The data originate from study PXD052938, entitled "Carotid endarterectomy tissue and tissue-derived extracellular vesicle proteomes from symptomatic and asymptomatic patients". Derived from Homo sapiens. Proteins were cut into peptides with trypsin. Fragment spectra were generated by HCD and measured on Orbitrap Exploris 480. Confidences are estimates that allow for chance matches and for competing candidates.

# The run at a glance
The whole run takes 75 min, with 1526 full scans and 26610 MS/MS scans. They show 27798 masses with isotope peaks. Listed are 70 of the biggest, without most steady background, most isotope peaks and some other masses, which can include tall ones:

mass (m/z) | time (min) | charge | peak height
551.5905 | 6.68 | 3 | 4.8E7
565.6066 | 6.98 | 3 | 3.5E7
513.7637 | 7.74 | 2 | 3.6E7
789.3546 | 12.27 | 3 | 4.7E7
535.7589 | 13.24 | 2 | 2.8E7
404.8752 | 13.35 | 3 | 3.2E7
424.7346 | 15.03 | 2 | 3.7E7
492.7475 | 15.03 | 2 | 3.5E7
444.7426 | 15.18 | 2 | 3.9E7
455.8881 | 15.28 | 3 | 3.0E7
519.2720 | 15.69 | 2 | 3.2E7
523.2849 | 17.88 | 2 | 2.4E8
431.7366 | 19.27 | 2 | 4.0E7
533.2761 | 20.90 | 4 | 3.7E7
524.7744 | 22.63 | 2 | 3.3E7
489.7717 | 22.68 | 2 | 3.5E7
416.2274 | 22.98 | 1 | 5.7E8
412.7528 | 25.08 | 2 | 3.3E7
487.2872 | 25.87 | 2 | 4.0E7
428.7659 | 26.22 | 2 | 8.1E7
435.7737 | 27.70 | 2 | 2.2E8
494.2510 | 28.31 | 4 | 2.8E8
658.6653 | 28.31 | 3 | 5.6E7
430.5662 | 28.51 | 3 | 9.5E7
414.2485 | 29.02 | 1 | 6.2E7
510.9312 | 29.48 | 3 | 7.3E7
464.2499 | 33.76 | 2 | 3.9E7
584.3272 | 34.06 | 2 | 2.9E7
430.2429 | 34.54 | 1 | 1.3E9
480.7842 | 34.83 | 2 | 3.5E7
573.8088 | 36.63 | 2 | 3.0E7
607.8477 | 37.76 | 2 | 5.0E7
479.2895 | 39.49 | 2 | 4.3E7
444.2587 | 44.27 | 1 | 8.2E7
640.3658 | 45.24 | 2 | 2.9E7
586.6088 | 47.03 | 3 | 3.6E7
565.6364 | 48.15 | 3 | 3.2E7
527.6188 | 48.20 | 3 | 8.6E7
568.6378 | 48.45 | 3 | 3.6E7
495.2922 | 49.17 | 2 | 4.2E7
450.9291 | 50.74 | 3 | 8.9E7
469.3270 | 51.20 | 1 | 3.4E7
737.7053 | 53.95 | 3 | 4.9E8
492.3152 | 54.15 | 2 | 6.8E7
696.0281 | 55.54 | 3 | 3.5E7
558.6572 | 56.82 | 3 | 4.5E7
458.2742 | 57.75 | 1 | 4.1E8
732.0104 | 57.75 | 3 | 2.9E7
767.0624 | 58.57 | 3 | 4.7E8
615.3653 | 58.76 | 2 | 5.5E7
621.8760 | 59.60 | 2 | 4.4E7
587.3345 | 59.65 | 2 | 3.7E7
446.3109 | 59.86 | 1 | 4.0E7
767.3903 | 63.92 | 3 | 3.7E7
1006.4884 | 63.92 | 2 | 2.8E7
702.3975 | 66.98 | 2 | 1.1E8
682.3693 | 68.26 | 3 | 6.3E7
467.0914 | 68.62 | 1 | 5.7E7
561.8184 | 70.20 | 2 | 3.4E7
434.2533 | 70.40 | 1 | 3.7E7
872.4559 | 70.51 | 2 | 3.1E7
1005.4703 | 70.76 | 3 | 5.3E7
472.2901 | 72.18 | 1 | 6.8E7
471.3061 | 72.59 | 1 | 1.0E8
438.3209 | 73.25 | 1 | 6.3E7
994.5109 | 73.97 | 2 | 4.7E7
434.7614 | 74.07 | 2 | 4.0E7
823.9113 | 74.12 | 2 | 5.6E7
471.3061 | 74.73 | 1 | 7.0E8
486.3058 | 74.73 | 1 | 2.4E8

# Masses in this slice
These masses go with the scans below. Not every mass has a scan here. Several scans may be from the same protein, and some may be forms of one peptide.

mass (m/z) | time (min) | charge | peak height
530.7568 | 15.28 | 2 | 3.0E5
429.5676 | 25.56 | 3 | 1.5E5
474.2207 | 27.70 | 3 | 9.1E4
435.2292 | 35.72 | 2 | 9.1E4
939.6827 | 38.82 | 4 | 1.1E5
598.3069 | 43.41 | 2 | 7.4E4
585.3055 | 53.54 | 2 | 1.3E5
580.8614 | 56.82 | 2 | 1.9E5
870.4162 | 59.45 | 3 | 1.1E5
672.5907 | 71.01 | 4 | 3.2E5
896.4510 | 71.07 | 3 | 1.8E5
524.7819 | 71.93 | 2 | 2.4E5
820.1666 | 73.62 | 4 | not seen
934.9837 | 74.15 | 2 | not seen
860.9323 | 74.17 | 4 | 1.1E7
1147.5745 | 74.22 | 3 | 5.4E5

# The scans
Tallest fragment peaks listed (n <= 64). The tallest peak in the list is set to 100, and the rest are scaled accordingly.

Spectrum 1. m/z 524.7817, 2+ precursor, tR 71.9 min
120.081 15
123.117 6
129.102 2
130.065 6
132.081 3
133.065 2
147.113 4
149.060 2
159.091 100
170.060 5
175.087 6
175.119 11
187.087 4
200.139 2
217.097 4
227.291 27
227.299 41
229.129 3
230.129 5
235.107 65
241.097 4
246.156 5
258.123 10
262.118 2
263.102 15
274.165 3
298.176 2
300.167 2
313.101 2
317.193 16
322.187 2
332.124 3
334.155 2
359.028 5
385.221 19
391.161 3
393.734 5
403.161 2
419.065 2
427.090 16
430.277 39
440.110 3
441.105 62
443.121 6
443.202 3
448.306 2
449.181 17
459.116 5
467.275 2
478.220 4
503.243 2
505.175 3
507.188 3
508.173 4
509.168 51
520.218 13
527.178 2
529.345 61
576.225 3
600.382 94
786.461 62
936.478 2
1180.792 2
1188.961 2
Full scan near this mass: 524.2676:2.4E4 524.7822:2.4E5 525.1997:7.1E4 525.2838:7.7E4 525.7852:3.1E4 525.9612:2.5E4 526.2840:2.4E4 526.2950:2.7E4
Match: DFWAVLAAR (99%)
Ion assignments:
120.081 15 imm F
123.117 6 n/a
129.102 2 n/a
130.065 6 n/a
132.081 3 n/a
133.065 2 n/a
147.113 4 n/a
149.060 2 n/a
159.091 100 imm W
170.060 5 n/a
175.087 6 n/a
175.119 11 y1
187.087 4 n/a
200.139 2 n/a
217.097 4 n/a
227.291 27 n/a
227.299 41 n/a
229.129 3 y2-NH3
230.129 5 int WA-CO
235.107 65 a2
241.097 4 n/a
246.156 5 y2
258.123 10 int WA
262.118 2 n/a
263.102 15 b2
274.165 3 n/a
298.176 2 n/a
300.167 2 y3-NH3
313.101 2 n/a
317.193 16 y3
322.187 2 n/a
332.124 3 n/a
334.155 2 int FW
359.028 5 n/a
385.221 19 y7-NH3 2+
391.161 3 n/a
393.734 5 y7 2+
403.161 2 n/a
419.065 2 n/a
427.090 16 n/a
430.277 39 y4
440.110 3 n/a
441.105 62 n/a
443.121 6 n/a
443.202 3 n/a
448.306 2 n/a
449.181 17 b3
459.116 5 n/a
467.275 2 n/a
478.220 4 n/a
503.243 2 n/a
505.175 3 n/a
507.188 3 n/a
508.173 4 n/a
509.168 51 n/a
520.218 13 b4
527.178 2 n/a
529.345 61 y5
576.225 3 n/a
600.382 94 y6
786.461 62 y7
936.478 2 n/a
1180.792 2 n/a
1188.961 2 n/a

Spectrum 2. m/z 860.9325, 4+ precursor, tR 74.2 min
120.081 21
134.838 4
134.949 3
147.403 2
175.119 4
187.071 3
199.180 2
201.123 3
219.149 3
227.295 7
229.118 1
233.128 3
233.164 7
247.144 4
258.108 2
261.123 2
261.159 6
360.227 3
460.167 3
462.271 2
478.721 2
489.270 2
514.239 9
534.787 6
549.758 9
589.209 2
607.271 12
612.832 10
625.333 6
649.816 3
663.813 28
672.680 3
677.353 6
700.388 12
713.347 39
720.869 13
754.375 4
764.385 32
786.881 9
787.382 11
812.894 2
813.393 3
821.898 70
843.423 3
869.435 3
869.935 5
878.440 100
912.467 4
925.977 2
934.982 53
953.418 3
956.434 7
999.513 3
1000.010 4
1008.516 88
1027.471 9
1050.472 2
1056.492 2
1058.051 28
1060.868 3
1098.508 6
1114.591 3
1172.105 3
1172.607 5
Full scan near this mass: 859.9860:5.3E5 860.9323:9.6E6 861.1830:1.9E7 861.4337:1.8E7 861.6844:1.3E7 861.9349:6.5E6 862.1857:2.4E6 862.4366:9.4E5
Match: YPPPAVESDAADIVFLIDSSEGVRPDGFAHIR (90%) or PYPPAVESDAADIVFLIDSSEGVRPDGFAHIR (5%)
The peaks leave doubt about the order of one residue pair.
Ion assignments (top candidate):
120.081 21 imm F
134.838 4 n/a
134.949 3 n/a
147.403 2 n/a
175.119 4 y1
187.071 3 int DA
199.180 2 n/a
201.123 3 int VE-CO
219.149 3 int VF-CO
227.295 7 n/a
229.118 1 int VE
233.128 3 a2
233.164 7 int FL-CO
247.144 4 int VF
258.108 2 int DAA
261.123 2 b2
261.159 6 int FL
360.227 3 int IVF
460.167 3 n/a
462.271 2 int PPPAV
478.721 2 n/a
489.270 2 int FLID
514.239 9 n/a
534.787 6 y9 2+
549.758 9 n/a
589.209 2 n/a
607.271 12 n/a
612.832 10 y11 2+
625.333 6 b6
649.816 3 n/a
663.813 28 n/a
672.680 3 y18 3+
677.353 6 y12 2+
700.388 12 y6
713.347 39 n/a
720.869 13 y13 2+
754.375 4 b7
764.385 32 y14 2+
786.881 9 n/a
787.382 11 n/a
812.894 2 y15-H2O 2+
813.393 3 y15-NH3 2+
821.898 70 y15 2+
843.423 3 n/a
869.435 3 y16-H2O 2+
869.935 5 y16-NH3 2+
878.440 100 y16 2+
912.467 4 y8
925.977 2 y17-H2O 2+
934.982 53 y17 2+
953.418 3 n/a
956.434 7 b9
999.513 3 y18-H2O 2+
1000.010 4 y18-NH3 2+
1008.516 88 y18 2+
1027.471 9 b10
1050.472 2 n/a
1056.492 2 n/a
1058.051 28 y19 2+
1060.868 3 y30 3+
1098.508 6 b11
1114.591 3 y20 2+
1172.105 3 y21 2+
1172.607 5 y21 2+ M+1

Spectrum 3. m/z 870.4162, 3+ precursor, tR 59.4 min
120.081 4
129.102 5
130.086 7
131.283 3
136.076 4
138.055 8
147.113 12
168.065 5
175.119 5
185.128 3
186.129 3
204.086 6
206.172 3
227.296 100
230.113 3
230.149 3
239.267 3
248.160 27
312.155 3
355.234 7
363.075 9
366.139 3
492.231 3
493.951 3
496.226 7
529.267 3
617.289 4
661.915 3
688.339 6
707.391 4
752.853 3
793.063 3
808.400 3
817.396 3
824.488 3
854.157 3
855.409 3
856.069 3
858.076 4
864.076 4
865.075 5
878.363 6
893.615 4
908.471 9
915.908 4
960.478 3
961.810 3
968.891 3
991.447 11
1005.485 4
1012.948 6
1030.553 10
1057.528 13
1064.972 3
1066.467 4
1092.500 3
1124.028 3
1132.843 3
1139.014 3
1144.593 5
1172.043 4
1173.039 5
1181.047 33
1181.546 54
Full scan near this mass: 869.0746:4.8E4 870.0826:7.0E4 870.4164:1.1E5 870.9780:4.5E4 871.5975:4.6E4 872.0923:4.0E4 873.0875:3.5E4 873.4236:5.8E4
Match: REEYEGNLLEAGLELERDEDTK with an M+1 precursor (90%)
Ion assignments:
120.081 4 n/a
129.102 5 y1-H2O
130.086 7 y1-NH3
131.283 3 n/a
136.076 4 imm Y
138.055 8 n/a
147.113 12 y1
168.065 5 n/a
175.119 5 n/a
185.128 3 n/a
186.129 3 n/a
204.086 6 n/a
206.172 3 n/a
227.296 100 n/a
230.113 3 n/a
230.149 3 y2-H2O
239.267 3 n/a
248.160 27 y2
312.155 3 n/a
355.234 7 n/a
363.075 9 n/a
366.139 3 n/a
492.231 3 y4
493.951 3 n/a
496.226 7 b8 2+
529.267 3 n/a
617.289 4 b10 2+
661.915 3 n/a
688.339 6 y12 2+
707.391 4 n/a
752.853 3 y13 2+
793.063 3 n/a
808.400 3 n/a
817.396 3 n/a
824.488 3 n/a
854.157 3 n/a
855.409 3 n/a
856.069 3 n/a
858.076 4 n/a
864.076 4 prec-H2O 3+
865.075 5 n/a
878.363 6 b7
893.615 4 n/a
908.471 9 n/a
915.908 4 n/a
960.478 3 n/a
961.810 3 n/a
968.891 3 n/a
991.447 11 b8
1005.485 4 y8
1012.948 6 n/a
1030.553 10 n/a
1057.528 13 n/a
1064.972 3 n/a
1066.467 4 n/a
1092.500 3 n/a
1124.028 3 n/a
1132.843 3 n/a
1139.014 3 n/a
1144.593 5 n/a
1172.043 4 b20-H2O 2+
1173.039 5 n/a
1181.047 33 b20 2+
1181.546 54 b20 2+ M+1

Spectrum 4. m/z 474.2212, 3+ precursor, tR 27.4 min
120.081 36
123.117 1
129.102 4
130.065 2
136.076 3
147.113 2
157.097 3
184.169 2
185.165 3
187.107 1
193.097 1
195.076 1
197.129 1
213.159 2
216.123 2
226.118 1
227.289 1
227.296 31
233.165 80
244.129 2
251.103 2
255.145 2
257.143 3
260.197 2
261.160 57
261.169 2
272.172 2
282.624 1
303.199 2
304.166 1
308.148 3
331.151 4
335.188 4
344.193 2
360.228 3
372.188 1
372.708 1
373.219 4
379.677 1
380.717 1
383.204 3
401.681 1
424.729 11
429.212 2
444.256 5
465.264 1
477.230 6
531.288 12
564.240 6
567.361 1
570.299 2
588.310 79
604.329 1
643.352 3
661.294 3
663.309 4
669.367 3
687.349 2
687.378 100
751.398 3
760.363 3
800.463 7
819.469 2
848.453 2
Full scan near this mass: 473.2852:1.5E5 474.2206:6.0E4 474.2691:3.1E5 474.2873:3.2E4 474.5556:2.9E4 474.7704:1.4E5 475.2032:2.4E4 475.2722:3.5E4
Match: DYREPPWSENK (99%)
Ion assignments:
120.081 36 n/a
123.117 1 n/a
129.102 4 y1-H2O
130.065 2 n/a
136.076 3 imm Y
147.113 2 y1
157.097 3 n/a
184.169 2 n/a
185.165 3 n/a
187.107 1 n/a
193.097 1 n/a
195.076 1 n/a
197.129 1 n/a
213.159 2 n/a
216.123 2 n/a
226.118 1 n/a
227.289 1 n/a
227.296 31 n/a
233.165 80 n/a
244.129 2 y2-NH3
251.103 2 a2
255.145 2 n/a
257.143 3 n/a
260.197 2 n/a
261.160 57 n/a
261.169 2 n/a
272.172 2 n/a
282.624 1 b4 2+
303.199 2 n/a
304.166 1 n/a
308.148 3 n/a
331.151 4 b5 2+
335.188 4 n/a
344.193 2 n/a
360.228 3 n/a
372.188 1 y3-H2O
372.708 1 n/a
373.219 4 n/a
379.677 1 b6 2+
380.717 1 n/a
383.204 3 n/a
401.681 1 n/a
424.729 11 n/a
429.212 2 y7 2+
444.256 5 n/a
465.264 1 n/a
477.230 6 y4
531.288 12 n/a
564.240 6 b4
567.361 1 n/a
570.299 2 n/a
588.310 79 n/a
604.329 1 n/a
643.352 3 n/a
661.294 3 b5
663.309 4 y5
669.367 3 n/a
687.349 2 n/a
687.378 100 n/a
751.398 3 n/a
760.363 3 y6
800.463 7 n/a
819.469 2 n/a
848.453 2 n/a

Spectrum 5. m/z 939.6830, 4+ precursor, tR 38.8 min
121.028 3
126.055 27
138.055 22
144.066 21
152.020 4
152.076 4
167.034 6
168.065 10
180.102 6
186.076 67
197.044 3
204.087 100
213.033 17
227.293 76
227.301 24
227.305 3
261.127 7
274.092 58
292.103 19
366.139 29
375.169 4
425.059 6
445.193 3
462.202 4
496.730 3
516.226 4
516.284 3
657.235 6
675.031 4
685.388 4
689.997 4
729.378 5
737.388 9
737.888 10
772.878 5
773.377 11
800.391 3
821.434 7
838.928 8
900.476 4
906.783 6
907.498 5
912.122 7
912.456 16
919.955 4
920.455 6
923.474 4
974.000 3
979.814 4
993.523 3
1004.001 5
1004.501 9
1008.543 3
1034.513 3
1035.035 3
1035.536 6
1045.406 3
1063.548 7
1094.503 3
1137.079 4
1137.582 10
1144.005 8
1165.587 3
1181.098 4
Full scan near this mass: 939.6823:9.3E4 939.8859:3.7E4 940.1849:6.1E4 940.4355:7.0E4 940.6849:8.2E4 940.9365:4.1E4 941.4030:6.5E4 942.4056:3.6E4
Match: no peptide assigned

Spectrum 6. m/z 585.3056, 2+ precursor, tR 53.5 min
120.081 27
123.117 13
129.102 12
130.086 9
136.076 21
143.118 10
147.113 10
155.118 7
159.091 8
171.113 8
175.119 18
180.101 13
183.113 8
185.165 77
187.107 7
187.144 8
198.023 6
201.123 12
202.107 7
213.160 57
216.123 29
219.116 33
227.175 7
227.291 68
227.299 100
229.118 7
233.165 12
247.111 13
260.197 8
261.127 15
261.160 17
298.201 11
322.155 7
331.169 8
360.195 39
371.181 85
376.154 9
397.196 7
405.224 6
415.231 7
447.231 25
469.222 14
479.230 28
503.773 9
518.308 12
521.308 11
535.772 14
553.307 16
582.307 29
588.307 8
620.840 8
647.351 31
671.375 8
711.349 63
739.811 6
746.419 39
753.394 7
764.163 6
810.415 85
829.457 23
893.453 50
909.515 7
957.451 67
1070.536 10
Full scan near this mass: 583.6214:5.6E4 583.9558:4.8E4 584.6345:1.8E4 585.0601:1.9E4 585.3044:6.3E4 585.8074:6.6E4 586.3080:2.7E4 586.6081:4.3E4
Match: VLM(ox)VELFM(ox)R (99%)
Ion assignments:
120.081 27 imm F
123.117 13 n/a
129.102 12 n/a
130.086 9 n/a
136.076 21 n/a
143.118 10 n/a
147.113 10 n/a
155.118 7 n/a
159.091 8 n/a
171.113 8 n/a
175.119 18 y1
180.101 13 n/a
183.113 8 n/a
185.165 77 a2
187.107 7 n/a
187.144 8 n/a
198.023 6 n/a
201.123 12 n/a
202.107 7 n/a
213.160 57 b2
216.123 29 n/a
219.116 33 n/a
227.175 7 n/a
227.291 68 n/a
227.299 100 n/a
229.118 7 n/a
233.165 12 n/a
247.111 13 n/a
260.197 8 n/a
261.127 15 n/a
261.160 17 n/a
298.201 11 n/a
322.155 7 y2
331.169 8 n/a
360.195 39 b3
371.181 85 n/a
376.154 9 int M(ox)VE
397.196 7 y6-NH3 2+
405.224 6 y3-CH4SO
415.231 7 n/a
447.231 25 y7-CH4SO 2+
469.222 14 y3
479.230 28 y7 2+
503.773 9 y8-CH4SO 2+
518.308 12 y4-CH4SO
521.308 11 n/a
535.772 14 y8 2+
553.307 16 prec-CH4SO 2+
582.307 29 y4
588.307 8 b5
620.840 8 n/a
647.351 31 y5-CH4SO
671.375 8 n/a
711.349 63 y5
739.811 6 n/a
746.419 39 y6-CH4SO
753.394 7 n/a
764.163 6 n/a
810.415 85 y6
829.457 23 n/a
893.453 50 y7-CH4SO
909.515 7 n/a
957.451 67 y7
1070.536 10 y8

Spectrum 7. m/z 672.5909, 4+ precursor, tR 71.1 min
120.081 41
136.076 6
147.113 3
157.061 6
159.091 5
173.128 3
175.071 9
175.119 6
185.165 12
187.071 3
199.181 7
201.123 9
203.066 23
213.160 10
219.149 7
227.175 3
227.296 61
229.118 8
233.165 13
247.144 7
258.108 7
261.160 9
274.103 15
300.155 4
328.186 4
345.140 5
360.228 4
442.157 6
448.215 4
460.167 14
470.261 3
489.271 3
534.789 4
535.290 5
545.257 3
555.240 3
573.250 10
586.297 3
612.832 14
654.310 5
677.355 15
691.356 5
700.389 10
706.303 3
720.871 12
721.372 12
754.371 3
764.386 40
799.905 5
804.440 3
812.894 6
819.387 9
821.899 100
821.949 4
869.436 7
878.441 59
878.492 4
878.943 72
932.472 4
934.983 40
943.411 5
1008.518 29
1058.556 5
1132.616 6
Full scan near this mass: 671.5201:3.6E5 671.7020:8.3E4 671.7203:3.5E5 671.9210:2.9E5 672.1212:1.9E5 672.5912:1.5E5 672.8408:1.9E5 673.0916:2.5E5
Compared with scan 2, the neutral mass is about 753.37 Da lighter. Shared peaks include that scan's y11 2+, y12 2+, y13 2+, y14 2+, y15 2+, y16 2+, y17 2+ and y18 2+. Shifted by that mass: that scan's b9 to 203.066 (b2 here), b10 to 274.103 (b3 here), b11 to 345.140 (b4 here).
Match: SDAADIVFLIDSSEGVRPDGFAHIR (99%)
Ion assignments:
120.081 41 imm F
136.076 6 n/a
147.113 3 n/a
157.061 6 n/a
159.091 5 n/a
173.128 3 n/a
175.071 9 a2
175.119 6 y1
185.165 12 int IV-CO
187.071 3 int DA
199.181 7 int LI-CO
201.123 9 int DI-CO
203.066 23 b2
213.160 10 int IV
219.149 7 int VF-CO
227.175 3 int LI
227.296 61 n/a
229.118 8 int DI
233.165 13 int FL-CO
247.144 7 int VF
258.108 7 int DAA
261.160 9 int FL
274.103 15 b3
300.155 4 int ADI
328.186 4 int DIV
345.140 5 b4
360.228 4 int IVF
442.157 6 b5-H2O
448.215 4 n/a
460.167 14 b5
470.261 3 n/a
489.271 3 int FLID
534.789 4 y9 2+
535.290 5 y9 2+ M+1
545.257 3 a6
555.240 3 b6-H2O
573.250 10 b6
586.297 3 n/a
612.832 14 y11 2+
654.310 5 b7-H2O
677.355 15 y12 2+
691.356 5 n/a
700.389 10 y6
706.303 3 n/a
720.871 12 y13 2+
721.372 12 y13 2+ M+1
754.371 3 n/a
764.386 40 y14 2+
799.905 5 n/a
804.440 3 n/a
812.894 6 y15-H2O 2+
819.387 9 b8
821.899 100 y15 2+
821.949 4 n/a
869.436 7 y16-H2O 2+
878.441 59 y16 2+
878.492 4 n/a
878.943 72 y16 2+ M+1
932.472 4 b9
934.983 40 y17 2+
943.411 5 n/a
1008.518 29 y18 2+
1058.556 5 n/a
1132.616 6 n/a

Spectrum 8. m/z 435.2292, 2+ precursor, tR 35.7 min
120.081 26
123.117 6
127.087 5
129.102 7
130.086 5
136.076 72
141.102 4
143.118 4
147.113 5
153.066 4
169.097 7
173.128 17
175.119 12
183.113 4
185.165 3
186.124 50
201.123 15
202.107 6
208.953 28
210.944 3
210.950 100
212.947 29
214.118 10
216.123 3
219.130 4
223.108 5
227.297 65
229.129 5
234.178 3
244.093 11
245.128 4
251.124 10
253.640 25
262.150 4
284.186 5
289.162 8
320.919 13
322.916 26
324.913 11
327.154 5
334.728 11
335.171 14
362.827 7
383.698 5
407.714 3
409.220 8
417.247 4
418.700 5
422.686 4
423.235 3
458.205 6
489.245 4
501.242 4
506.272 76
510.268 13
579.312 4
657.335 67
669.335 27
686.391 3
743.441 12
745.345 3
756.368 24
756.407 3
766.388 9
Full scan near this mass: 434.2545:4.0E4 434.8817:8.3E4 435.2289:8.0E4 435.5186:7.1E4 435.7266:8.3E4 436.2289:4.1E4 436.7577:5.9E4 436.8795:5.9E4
Match: LSYPFSR (99%)
Ion assignments:
120.081 26 imm F
123.117 6 n/a
127.087 5 n/a
129.102 7 n/a
130.086 5 n/a
136.076 72 imm Y
141.102 4 n/a
143.118 4 n/a
147.113 5 n/a
153.066 4 n/a
169.097 7 n/a
173.128 17 a2
175.119 12 y1
183.113 4 b2-H2O
185.165 3 n/a
186.124 50 n/a
201.123 15 b2
202.107 6 n/a
208.953 28 n/a
210.944 3 n/a
210.950 100 n/a
212.947 29 n/a
214.118 10 n/a
216.123 3 n/a
219.130 4 n/a
223.108 5 n/a
227.297 65 n/a
229.129 5 n/a
234.178 3 n/a
244.093 11 n/a
245.128 4 n/a
251.124 10 n/a
253.640 25 y4 2+
262.150 4 y2
284.186 5 n/a
289.162 8 n/a
320.919 13 n/a
322.916 26 n/a
324.913 11 n/a
327.154 5 n/a
334.728 11 n/a
335.171 14 y5 2+
362.827 7 n/a
383.698 5 n/a
407.714 3 n/a
409.220 8 y3
417.247 4 n/a
418.700 5 n/a
422.686 4 n/a
423.235 3 n/a
458.205 6 n/a
489.245 4 y4-NH3
501.242 4 n/a
506.272 76 y4
510.268 13 n/a
579.312 4 n/a
657.335 67 n/a
669.335 27 y5
686.391 3 n/a
743.441 12 n/a
745.345 3 n/a
756.368 24 y6
756.407 3 n/a
766.388 9 n/a
Probably mixed in: NVFSTFR/2 at m/z 435.73, with b2 214.118, y3 423.235, y4 510.268, y5 657.335, y6 756.407

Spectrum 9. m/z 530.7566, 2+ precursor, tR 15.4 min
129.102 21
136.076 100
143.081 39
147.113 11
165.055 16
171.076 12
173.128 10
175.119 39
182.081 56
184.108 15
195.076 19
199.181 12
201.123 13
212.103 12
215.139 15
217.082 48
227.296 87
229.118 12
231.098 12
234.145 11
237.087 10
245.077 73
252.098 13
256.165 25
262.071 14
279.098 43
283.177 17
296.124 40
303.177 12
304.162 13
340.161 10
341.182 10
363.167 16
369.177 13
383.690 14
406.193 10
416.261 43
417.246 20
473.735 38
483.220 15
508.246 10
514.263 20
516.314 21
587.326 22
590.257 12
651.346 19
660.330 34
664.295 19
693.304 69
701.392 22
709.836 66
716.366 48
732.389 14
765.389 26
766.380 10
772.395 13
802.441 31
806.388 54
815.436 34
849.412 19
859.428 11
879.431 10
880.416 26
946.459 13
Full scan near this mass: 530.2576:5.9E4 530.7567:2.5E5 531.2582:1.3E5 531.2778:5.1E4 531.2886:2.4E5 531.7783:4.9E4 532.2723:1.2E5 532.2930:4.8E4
Match: NPGKPDGVNY (99%)
Ion assignments:
129.102 21 n/a
136.076 100 imm Y
143.081 39 n/a
147.113 11 n/a
165.055 16 n/a
171.076 12 n/a
173.128 10 n/a
175.119 39 n/a
182.081 56 y1
184.108 15 a2
195.076 19 b2-NH3
199.181 12 n/a
201.123 13 n/a
212.103 12 b2
215.139 15 n/a
217.082 48 n/a
227.296 87 n/a
229.118 12 n/a
231.098 12 n/a
234.145 11 n/a
237.087 10 n/a
245.077 73 n/a
252.098 13 b3-NH3
256.165 25 n/a
262.071 14 n/a
279.098 43 y2-NH3
283.177 17 int PGK
296.124 40 y2
303.177 12 n/a
304.162 13 n/a
340.161 10 n/a
341.182 10 int KPD
363.167 16 n/a
369.177 13 int PDGV
383.690 14 n/a
406.193 10 n/a
416.261 43 n/a
417.246 20 n/a
473.735 38 y9 2+
483.220 15 int PDGVN
508.246 10 n/a
514.263 20 n/a
516.314 21 n/a
587.326 22 n/a
590.257 12 n/a
651.346 19 n/a
660.330 34 n/a
664.295 19 y6
693.304 69 n/a
701.392 22 n/a
709.836 66 n/a
716.366 48 n/a
732.389 14 n/a
765.389 26 b8
766.380 10 n/a
772.395 13 n/a
802.441 31 n/a
806.388 54 n/a
815.436 34 n/a
849.412 19 y8
859.428 11 n/a
879.431 10 b9
880.416 26 n/a
946.459 13 y9

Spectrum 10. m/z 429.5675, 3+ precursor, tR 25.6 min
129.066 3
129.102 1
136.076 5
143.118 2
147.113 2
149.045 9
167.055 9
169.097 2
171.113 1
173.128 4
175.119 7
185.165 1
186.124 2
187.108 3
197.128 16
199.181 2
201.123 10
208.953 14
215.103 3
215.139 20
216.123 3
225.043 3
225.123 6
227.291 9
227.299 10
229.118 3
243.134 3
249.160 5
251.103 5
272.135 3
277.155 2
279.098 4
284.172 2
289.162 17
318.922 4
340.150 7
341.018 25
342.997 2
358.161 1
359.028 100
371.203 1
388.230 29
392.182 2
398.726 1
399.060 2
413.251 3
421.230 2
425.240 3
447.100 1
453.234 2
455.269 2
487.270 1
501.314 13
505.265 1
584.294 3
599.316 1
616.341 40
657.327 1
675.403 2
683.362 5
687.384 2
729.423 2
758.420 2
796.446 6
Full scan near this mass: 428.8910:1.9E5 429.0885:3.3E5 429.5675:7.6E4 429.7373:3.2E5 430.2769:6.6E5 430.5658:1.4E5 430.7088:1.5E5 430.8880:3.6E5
Match: VDYILVYHHK (90%)
Ion assignments:
129.066 3 n/a
129.102 1 y1-H2O
136.076 5 imm Y
143.118 2 n/a
147.113 2 y1
149.045 9 n/a
167.055 9 n/a
169.097 2 n/a
171.113 1 n/a
173.128 4 n/a
175.119 7 n/a
185.165 1 n/a
186.124 2 n/a
187.108 3 a2
197.128 16 n/a
199.181 2 n/a
201.123 10 n/a
208.953 14 n/a
215.103 3 b2
215.139 20 n/a
216.123 3 n/a
225.043 3 n/a
225.123 6 n/a
227.291 9 n/a
227.299 10 n/a
229.118 3 n/a
243.134 3 n/a
249.160 5 n/a
251.103 5 n/a
272.135 3 n/a
277.155 2 n/a
279.098 4 n/a
284.172 2 y2
289.162 17 n/a
318.922 4 n/a
340.150 7 n/a
341.018 25 n/a
342.997 2 n/a
358.161 1 n/a
359.028 100 n/a
371.203 1 n/a
388.230 29 n/a
392.182 2 n/a
398.726 1 y6 2+
399.060 2 n/a
413.251 3 n/a
421.230 2 y3
425.240 3 n/a
447.100 1 n/a
453.234 2 n/a
455.269 2 y7 2+
487.270 1 n/a
501.314 13 n/a
505.265 1 n/a
584.294 3 y4
599.316 1 n/a
616.341 40 n/a
657.327 1 n/a
675.403 2 n/a
683.362 5 y5
687.384 2 n/a
729.423 2 n/a
758.420 2 n/a
796.446 6 y6

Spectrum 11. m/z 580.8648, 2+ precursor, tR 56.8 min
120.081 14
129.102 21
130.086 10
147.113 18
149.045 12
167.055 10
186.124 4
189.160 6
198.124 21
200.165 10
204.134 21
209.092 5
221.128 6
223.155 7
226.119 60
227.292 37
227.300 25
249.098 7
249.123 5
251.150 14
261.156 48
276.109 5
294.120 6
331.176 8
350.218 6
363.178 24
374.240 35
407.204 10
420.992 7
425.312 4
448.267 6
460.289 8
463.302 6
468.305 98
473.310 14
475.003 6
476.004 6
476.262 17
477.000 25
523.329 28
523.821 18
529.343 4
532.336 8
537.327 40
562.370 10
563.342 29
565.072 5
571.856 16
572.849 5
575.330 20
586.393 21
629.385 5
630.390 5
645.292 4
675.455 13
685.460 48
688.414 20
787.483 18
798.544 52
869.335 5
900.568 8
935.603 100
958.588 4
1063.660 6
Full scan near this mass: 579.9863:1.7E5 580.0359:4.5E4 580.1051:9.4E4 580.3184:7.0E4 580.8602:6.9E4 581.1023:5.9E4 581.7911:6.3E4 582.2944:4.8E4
Match: PQHLVLVLGGK (90%)
Ion assignments:
120.081 14 n/a
129.102 21 y1-H2O
130.086 10 y1-NH3
147.113 18 y1
149.045 12 n/a
167.055 10 n/a
186.124 4 y2-H2O
189.160 6 n/a
198.124 21 a2
200.165 10 n/a
204.134 21 y2
209.092 5 b2-NH3
221.128 6 n/a
223.155 7 int HL-CO
226.119 60 b2
227.292 37 n/a
227.300 25 n/a
249.098 7 n/a
249.123 5 n/a
251.150 14 int HL
261.156 48 y3
276.109 5 n/a
294.120 6 n/a
331.176 8 n/a
350.218 6 int HLV
363.178 24 b3
374.240 35 y4
407.204 10 n/a
420.992 7 n/a
425.312 4 int LVLV
448.267 6 a4
460.289 8 n/a
463.302 6 int HLVL
468.305 98 y9 2+
473.310 14 y5
475.003 6 n/a
476.004 6 n/a
476.262 17 b4
477.000 25 n/a
523.329 28 n/a
523.821 18 y10-NH3 2+
529.343 4 n/a
532.336 8 y10 2+
537.327 40 n/a
562.370 10 n/a
563.342 29 n/a
565.072 5 n/a
571.856 16 prec-H2O 2+
572.849 5 n/a
575.330 20 b5
586.393 21 y6
629.385 5 n/a
630.390 5 n/a
645.292 4 n/a
675.455 13 n/a
685.460 48 y7
688.414 20 b6
787.483 18 b7
798.544 52 y8
869.335 5 n/a
900.568 8 b8
935.603 100 y9
958.588 4 n/a
1063.660 6 y10

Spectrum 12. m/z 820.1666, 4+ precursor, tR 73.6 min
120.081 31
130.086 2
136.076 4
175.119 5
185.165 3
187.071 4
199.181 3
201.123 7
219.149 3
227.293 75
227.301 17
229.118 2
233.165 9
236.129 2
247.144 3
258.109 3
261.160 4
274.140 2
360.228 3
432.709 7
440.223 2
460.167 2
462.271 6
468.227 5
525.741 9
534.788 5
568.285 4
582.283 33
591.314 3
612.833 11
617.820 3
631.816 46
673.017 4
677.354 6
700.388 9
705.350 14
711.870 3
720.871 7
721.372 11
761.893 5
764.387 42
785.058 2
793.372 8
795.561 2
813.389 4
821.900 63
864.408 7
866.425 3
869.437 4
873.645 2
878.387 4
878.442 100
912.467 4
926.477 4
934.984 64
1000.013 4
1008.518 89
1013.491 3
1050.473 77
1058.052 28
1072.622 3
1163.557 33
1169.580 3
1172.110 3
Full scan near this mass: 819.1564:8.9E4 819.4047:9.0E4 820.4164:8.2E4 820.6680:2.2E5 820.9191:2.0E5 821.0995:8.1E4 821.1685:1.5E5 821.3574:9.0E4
Relative to scan 2, the neutral mass is about 163.06 Da lighter. The peaks in common include scan 2's y13 2+, y14 2+, y15 2+, y16 2+, y17 2+, y18 2+, y19 2+ and y21 2+. Shifted by that mass: that scan's b6 to 462.271 (b5 here), b7 to 591.314 (b6 here), b9 to 793.372 (b8 here), b10 to 864.408 (b9 here).
Match: PPPAVESDAADIVFLIDSSEGVRPDGFAHIR (99%)
Ion assignments:
120.081 31 imm F
130.086 2 n/a
136.076 4 n/a
175.119 5 y1
185.165 3 n/a
187.071 4 int DA
199.181 3 n/a
201.123 7 int VE-CO
219.149 3 int VF-CO
227.293 75 n/a
227.301 17 n/a
229.118 2 int VE
233.165 9 int FL-CO
236.129 2 n/a
247.144 3 int VF
258.109 3 int DAA
261.160 4 int FL
274.140 2 n/a
360.228 3 int IVF
432.709 7 n/a
440.223 2 n/a
460.167 2 n/a
462.271 6 b5
468.227 5 n/a
525.741 9 n/a
534.788 5 y9 2+
568.285 4 n/a
582.283 33 n/a
591.314 3 b6
612.833 11 y11 2+
617.820 3 n/a
631.816 46 n/a
673.017 4 n/a
677.354 6 y12 2+
700.388 9 y6
705.350 14 n/a
711.870 3 y13-H2O 2+
720.871 7 y13 2+
721.372 11 y13 2+ M+1
761.893 5 n/a
764.387 42 y14 2+
785.058 2 n/a
793.372 8 b8
795.561 2 n/a
813.389 4 y15-NH3 2+
821.900 63 y15 2+
864.408 7 b9
866.425 3 n/a
869.437 4 y16-H2O 2+
873.645 2 n/a
878.387 4 n/a
878.442 100 y16 2+
912.467 4 y8
926.477 4 y17-NH3 2+
934.984 64 y17 2+
1000.013 4 y18-NH3 2+
1008.518 89 y18 2+
1013.491 3 n/a
1050.473 77 b11
1058.052 28 y19 2+
1072.622 3 n/a
1163.557 33 b12
1169.580 3 n/a
1172.110 3 y21 2+

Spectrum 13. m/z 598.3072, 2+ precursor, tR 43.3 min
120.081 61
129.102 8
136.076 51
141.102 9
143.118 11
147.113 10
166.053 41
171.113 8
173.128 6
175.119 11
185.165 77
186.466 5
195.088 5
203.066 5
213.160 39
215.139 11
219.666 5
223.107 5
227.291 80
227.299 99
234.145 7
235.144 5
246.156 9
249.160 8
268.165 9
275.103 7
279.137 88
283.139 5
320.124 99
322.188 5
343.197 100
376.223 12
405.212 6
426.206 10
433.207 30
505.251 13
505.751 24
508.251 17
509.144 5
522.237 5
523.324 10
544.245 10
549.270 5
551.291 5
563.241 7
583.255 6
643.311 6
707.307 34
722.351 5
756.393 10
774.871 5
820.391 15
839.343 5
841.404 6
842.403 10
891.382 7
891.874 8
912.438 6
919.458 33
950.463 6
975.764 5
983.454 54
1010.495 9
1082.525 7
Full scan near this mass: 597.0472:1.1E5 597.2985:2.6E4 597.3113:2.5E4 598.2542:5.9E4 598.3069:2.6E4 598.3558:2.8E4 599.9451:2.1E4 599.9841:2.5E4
Match: LVYLYM(ox)YSK (99%)
Ion assignments:
120.081 61 n/a
129.102 8 y1-H2O
136.076 51 imm Y
141.102 9 n/a
143.118 11 n/a
147.113 10 y1
166.053 41 n/a
171.113 8 n/a
173.128 6 n/a
175.119 11 n/a
185.165 77 a2
186.466 5 n/a
195.088 5 n/a
203.066 5 n/a
213.160 39 b2
215.139 11 n/a
219.666 5 n/a
223.107 5 n/a
227.291 80 n/a
227.299 99 n/a
234.145 7 y2
235.144 5 n/a
246.156 9 n/a
249.160 8 n/a
268.165 9 n/a
275.103 7 n/a
279.137 88 n/a
283.139 5 n/a
320.124 99 n/a
322.188 5 n/a
343.197 100 n/a
376.223 12 b3
405.212 6 n/a
426.206 10 n/a
433.207 30 n/a
505.251 13 n/a
505.751 24 n/a
508.251 17 n/a
509.144 5 n/a
522.237 5 n/a
523.324 10 n/a
544.245 10 y4
549.270 5 n/a
551.291 5 n/a
563.241 7 n/a
583.255 6 n/a
643.311 6 y5-CH4SO
707.307 34 y5
722.351 5 n/a
756.393 10 y6-CH4SO
774.871 5 n/a
820.391 15 y6
839.343 5 n/a
841.404 6 n/a
842.403 10 n/a
891.382 7 n/a
891.874 8 n/a
912.438 6 n/a
919.458 33 y7-CH4SO
950.463 6 n/a
975.764 5 n/a
983.454 54 y7
1010.495 9 n/a
1082.525 7 y8

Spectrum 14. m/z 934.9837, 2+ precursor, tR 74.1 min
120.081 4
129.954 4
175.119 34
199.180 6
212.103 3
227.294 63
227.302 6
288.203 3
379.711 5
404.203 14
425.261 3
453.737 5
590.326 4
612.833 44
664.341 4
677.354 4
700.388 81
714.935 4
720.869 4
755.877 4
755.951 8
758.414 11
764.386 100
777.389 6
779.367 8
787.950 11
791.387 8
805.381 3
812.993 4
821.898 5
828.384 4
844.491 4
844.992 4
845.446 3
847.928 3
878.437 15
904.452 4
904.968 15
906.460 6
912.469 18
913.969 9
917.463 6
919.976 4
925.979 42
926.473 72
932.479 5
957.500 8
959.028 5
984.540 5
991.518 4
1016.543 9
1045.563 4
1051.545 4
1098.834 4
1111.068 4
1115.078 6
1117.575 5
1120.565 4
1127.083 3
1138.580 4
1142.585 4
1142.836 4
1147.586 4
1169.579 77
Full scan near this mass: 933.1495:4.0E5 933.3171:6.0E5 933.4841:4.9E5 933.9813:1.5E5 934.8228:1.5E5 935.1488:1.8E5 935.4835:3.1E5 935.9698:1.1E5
Relative to scan 7, this peptide measures about 818.38 Da lighter. Recurring here: scan 7's y1, y6, y11 2+, y12 2+, y13 2+, y14 2+, y15 2+ and y16 2+.
Match: LIDSSEGVRPDGFAHIR (99%)
Ion assignments:
120.081 4 imm F
129.954 4 n/a
175.119 34 y1
199.180 6 a2
212.103 3 n/a
227.294 63 n/a
227.302 6 n/a
288.203 3 y2
379.711 5 n/a
404.203 14 n/a
425.261 3 y3
453.737 5 n/a
590.326 4 n/a
612.833 44 y11 2+
664.341 4 n/a
677.354 4 y12 2+
700.388 81 y6
714.935 4 n/a
720.869 4 y13 2+
755.877 4 y14-NH3 2+
755.951 8 n/a
758.414 11 n/a
764.386 100 y14 2+
777.389 6 n/a
779.367 8 n/a
787.950 11 n/a
791.387 8 b15 2+
805.381 3 n/a
812.993 4 n/a
821.898 5 y15 2+
828.384 4 n/a
844.491 4 n/a
844.992 4 n/a
845.446 3 n/a
847.928 3 b16 2+
878.437 15 y16 2+
904.452 4 n/a
904.968 15 n/a
906.460 6 n/a
912.469 18 y8
913.969 9 n/a
917.463 6 n/a
919.976 4 n/a
925.979 42 prec-H2O 2+
926.473 72 prec-NH3 2+
932.479 5 n/a
957.500 8 b9
959.028 5 n/a
984.540 5 n/a
991.518 4 n/a
1016.543 9 n/a
1045.563 4 n/a
1051.545 4 y9-NH3
1098.834 4 n/a
1111.068 4 n/a
1115.078 6 n/a
1117.575 5 n/a
1120.565 4 n/a
1127.083 3 n/a
1138.580 4 n/a
1142.585 4 n/a
1142.836 4 n/a
1147.586 4 n/a
1169.579 77 b11

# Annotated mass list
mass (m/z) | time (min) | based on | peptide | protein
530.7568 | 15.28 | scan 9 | NPGKPDGVNY | JAM3
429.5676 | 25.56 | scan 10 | VDYILVYHHK | ANO1
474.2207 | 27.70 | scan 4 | DYREPPWSENK | ANO1
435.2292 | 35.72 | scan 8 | LSYPFSR | ANO1 (or a close relative)
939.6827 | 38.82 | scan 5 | unknown | -
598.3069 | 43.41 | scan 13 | LVYLYM(ox)YSK | ANO1
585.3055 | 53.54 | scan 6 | VLM(ox)VELFM(ox)R | ANO1
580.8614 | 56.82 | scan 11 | PQHLVLVLGGK | COL6A3
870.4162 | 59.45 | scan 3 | REEYEGNLLEAGLELERDEDTK with an M+1 precursor | ANO1
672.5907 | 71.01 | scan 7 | SDAADIVFLIDSSEGVRPDGFAHIR | COL6A3
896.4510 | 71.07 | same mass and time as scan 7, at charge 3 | SDAADIVFLIDSSEGVRPDGFAHIR | COL6A3
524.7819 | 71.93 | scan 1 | DFWAVLAAR | ANO1
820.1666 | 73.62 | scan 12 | PPPAVESDAADIVFLIDSSEGVRPDGFAHIR | COL6A3
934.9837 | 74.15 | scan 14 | LIDSSEGVRPDGFAHIR | COL6A3
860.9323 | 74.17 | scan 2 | YPPPAVESDAADIVFLIDSSEGVRPDGFAHIR | COL6A3
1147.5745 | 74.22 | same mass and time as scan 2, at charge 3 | YPPPAVESDAADIVFLIDSSEGVRPDGFAHIR | COL6A3

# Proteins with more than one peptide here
- Scans 1, 3, 4, 6, 8, 10 and 13: 7 peptides of Anoctamin-1 (ANO1, Q5XXA6). These scans cover residues 62-71, 128-149, 220-226, 815-823, 866-876, 882-890 and 928-936 of its 986 residues. 1 of the peptides could also come from a close relative.
- Scans 2, 7, 11, 12 and 14: 5 peptides of Collagen alpha-3(VI) chain (COL6A3, P12111). These scans cover residues 1425-1456 and 1541-1551 of its 3177 residues.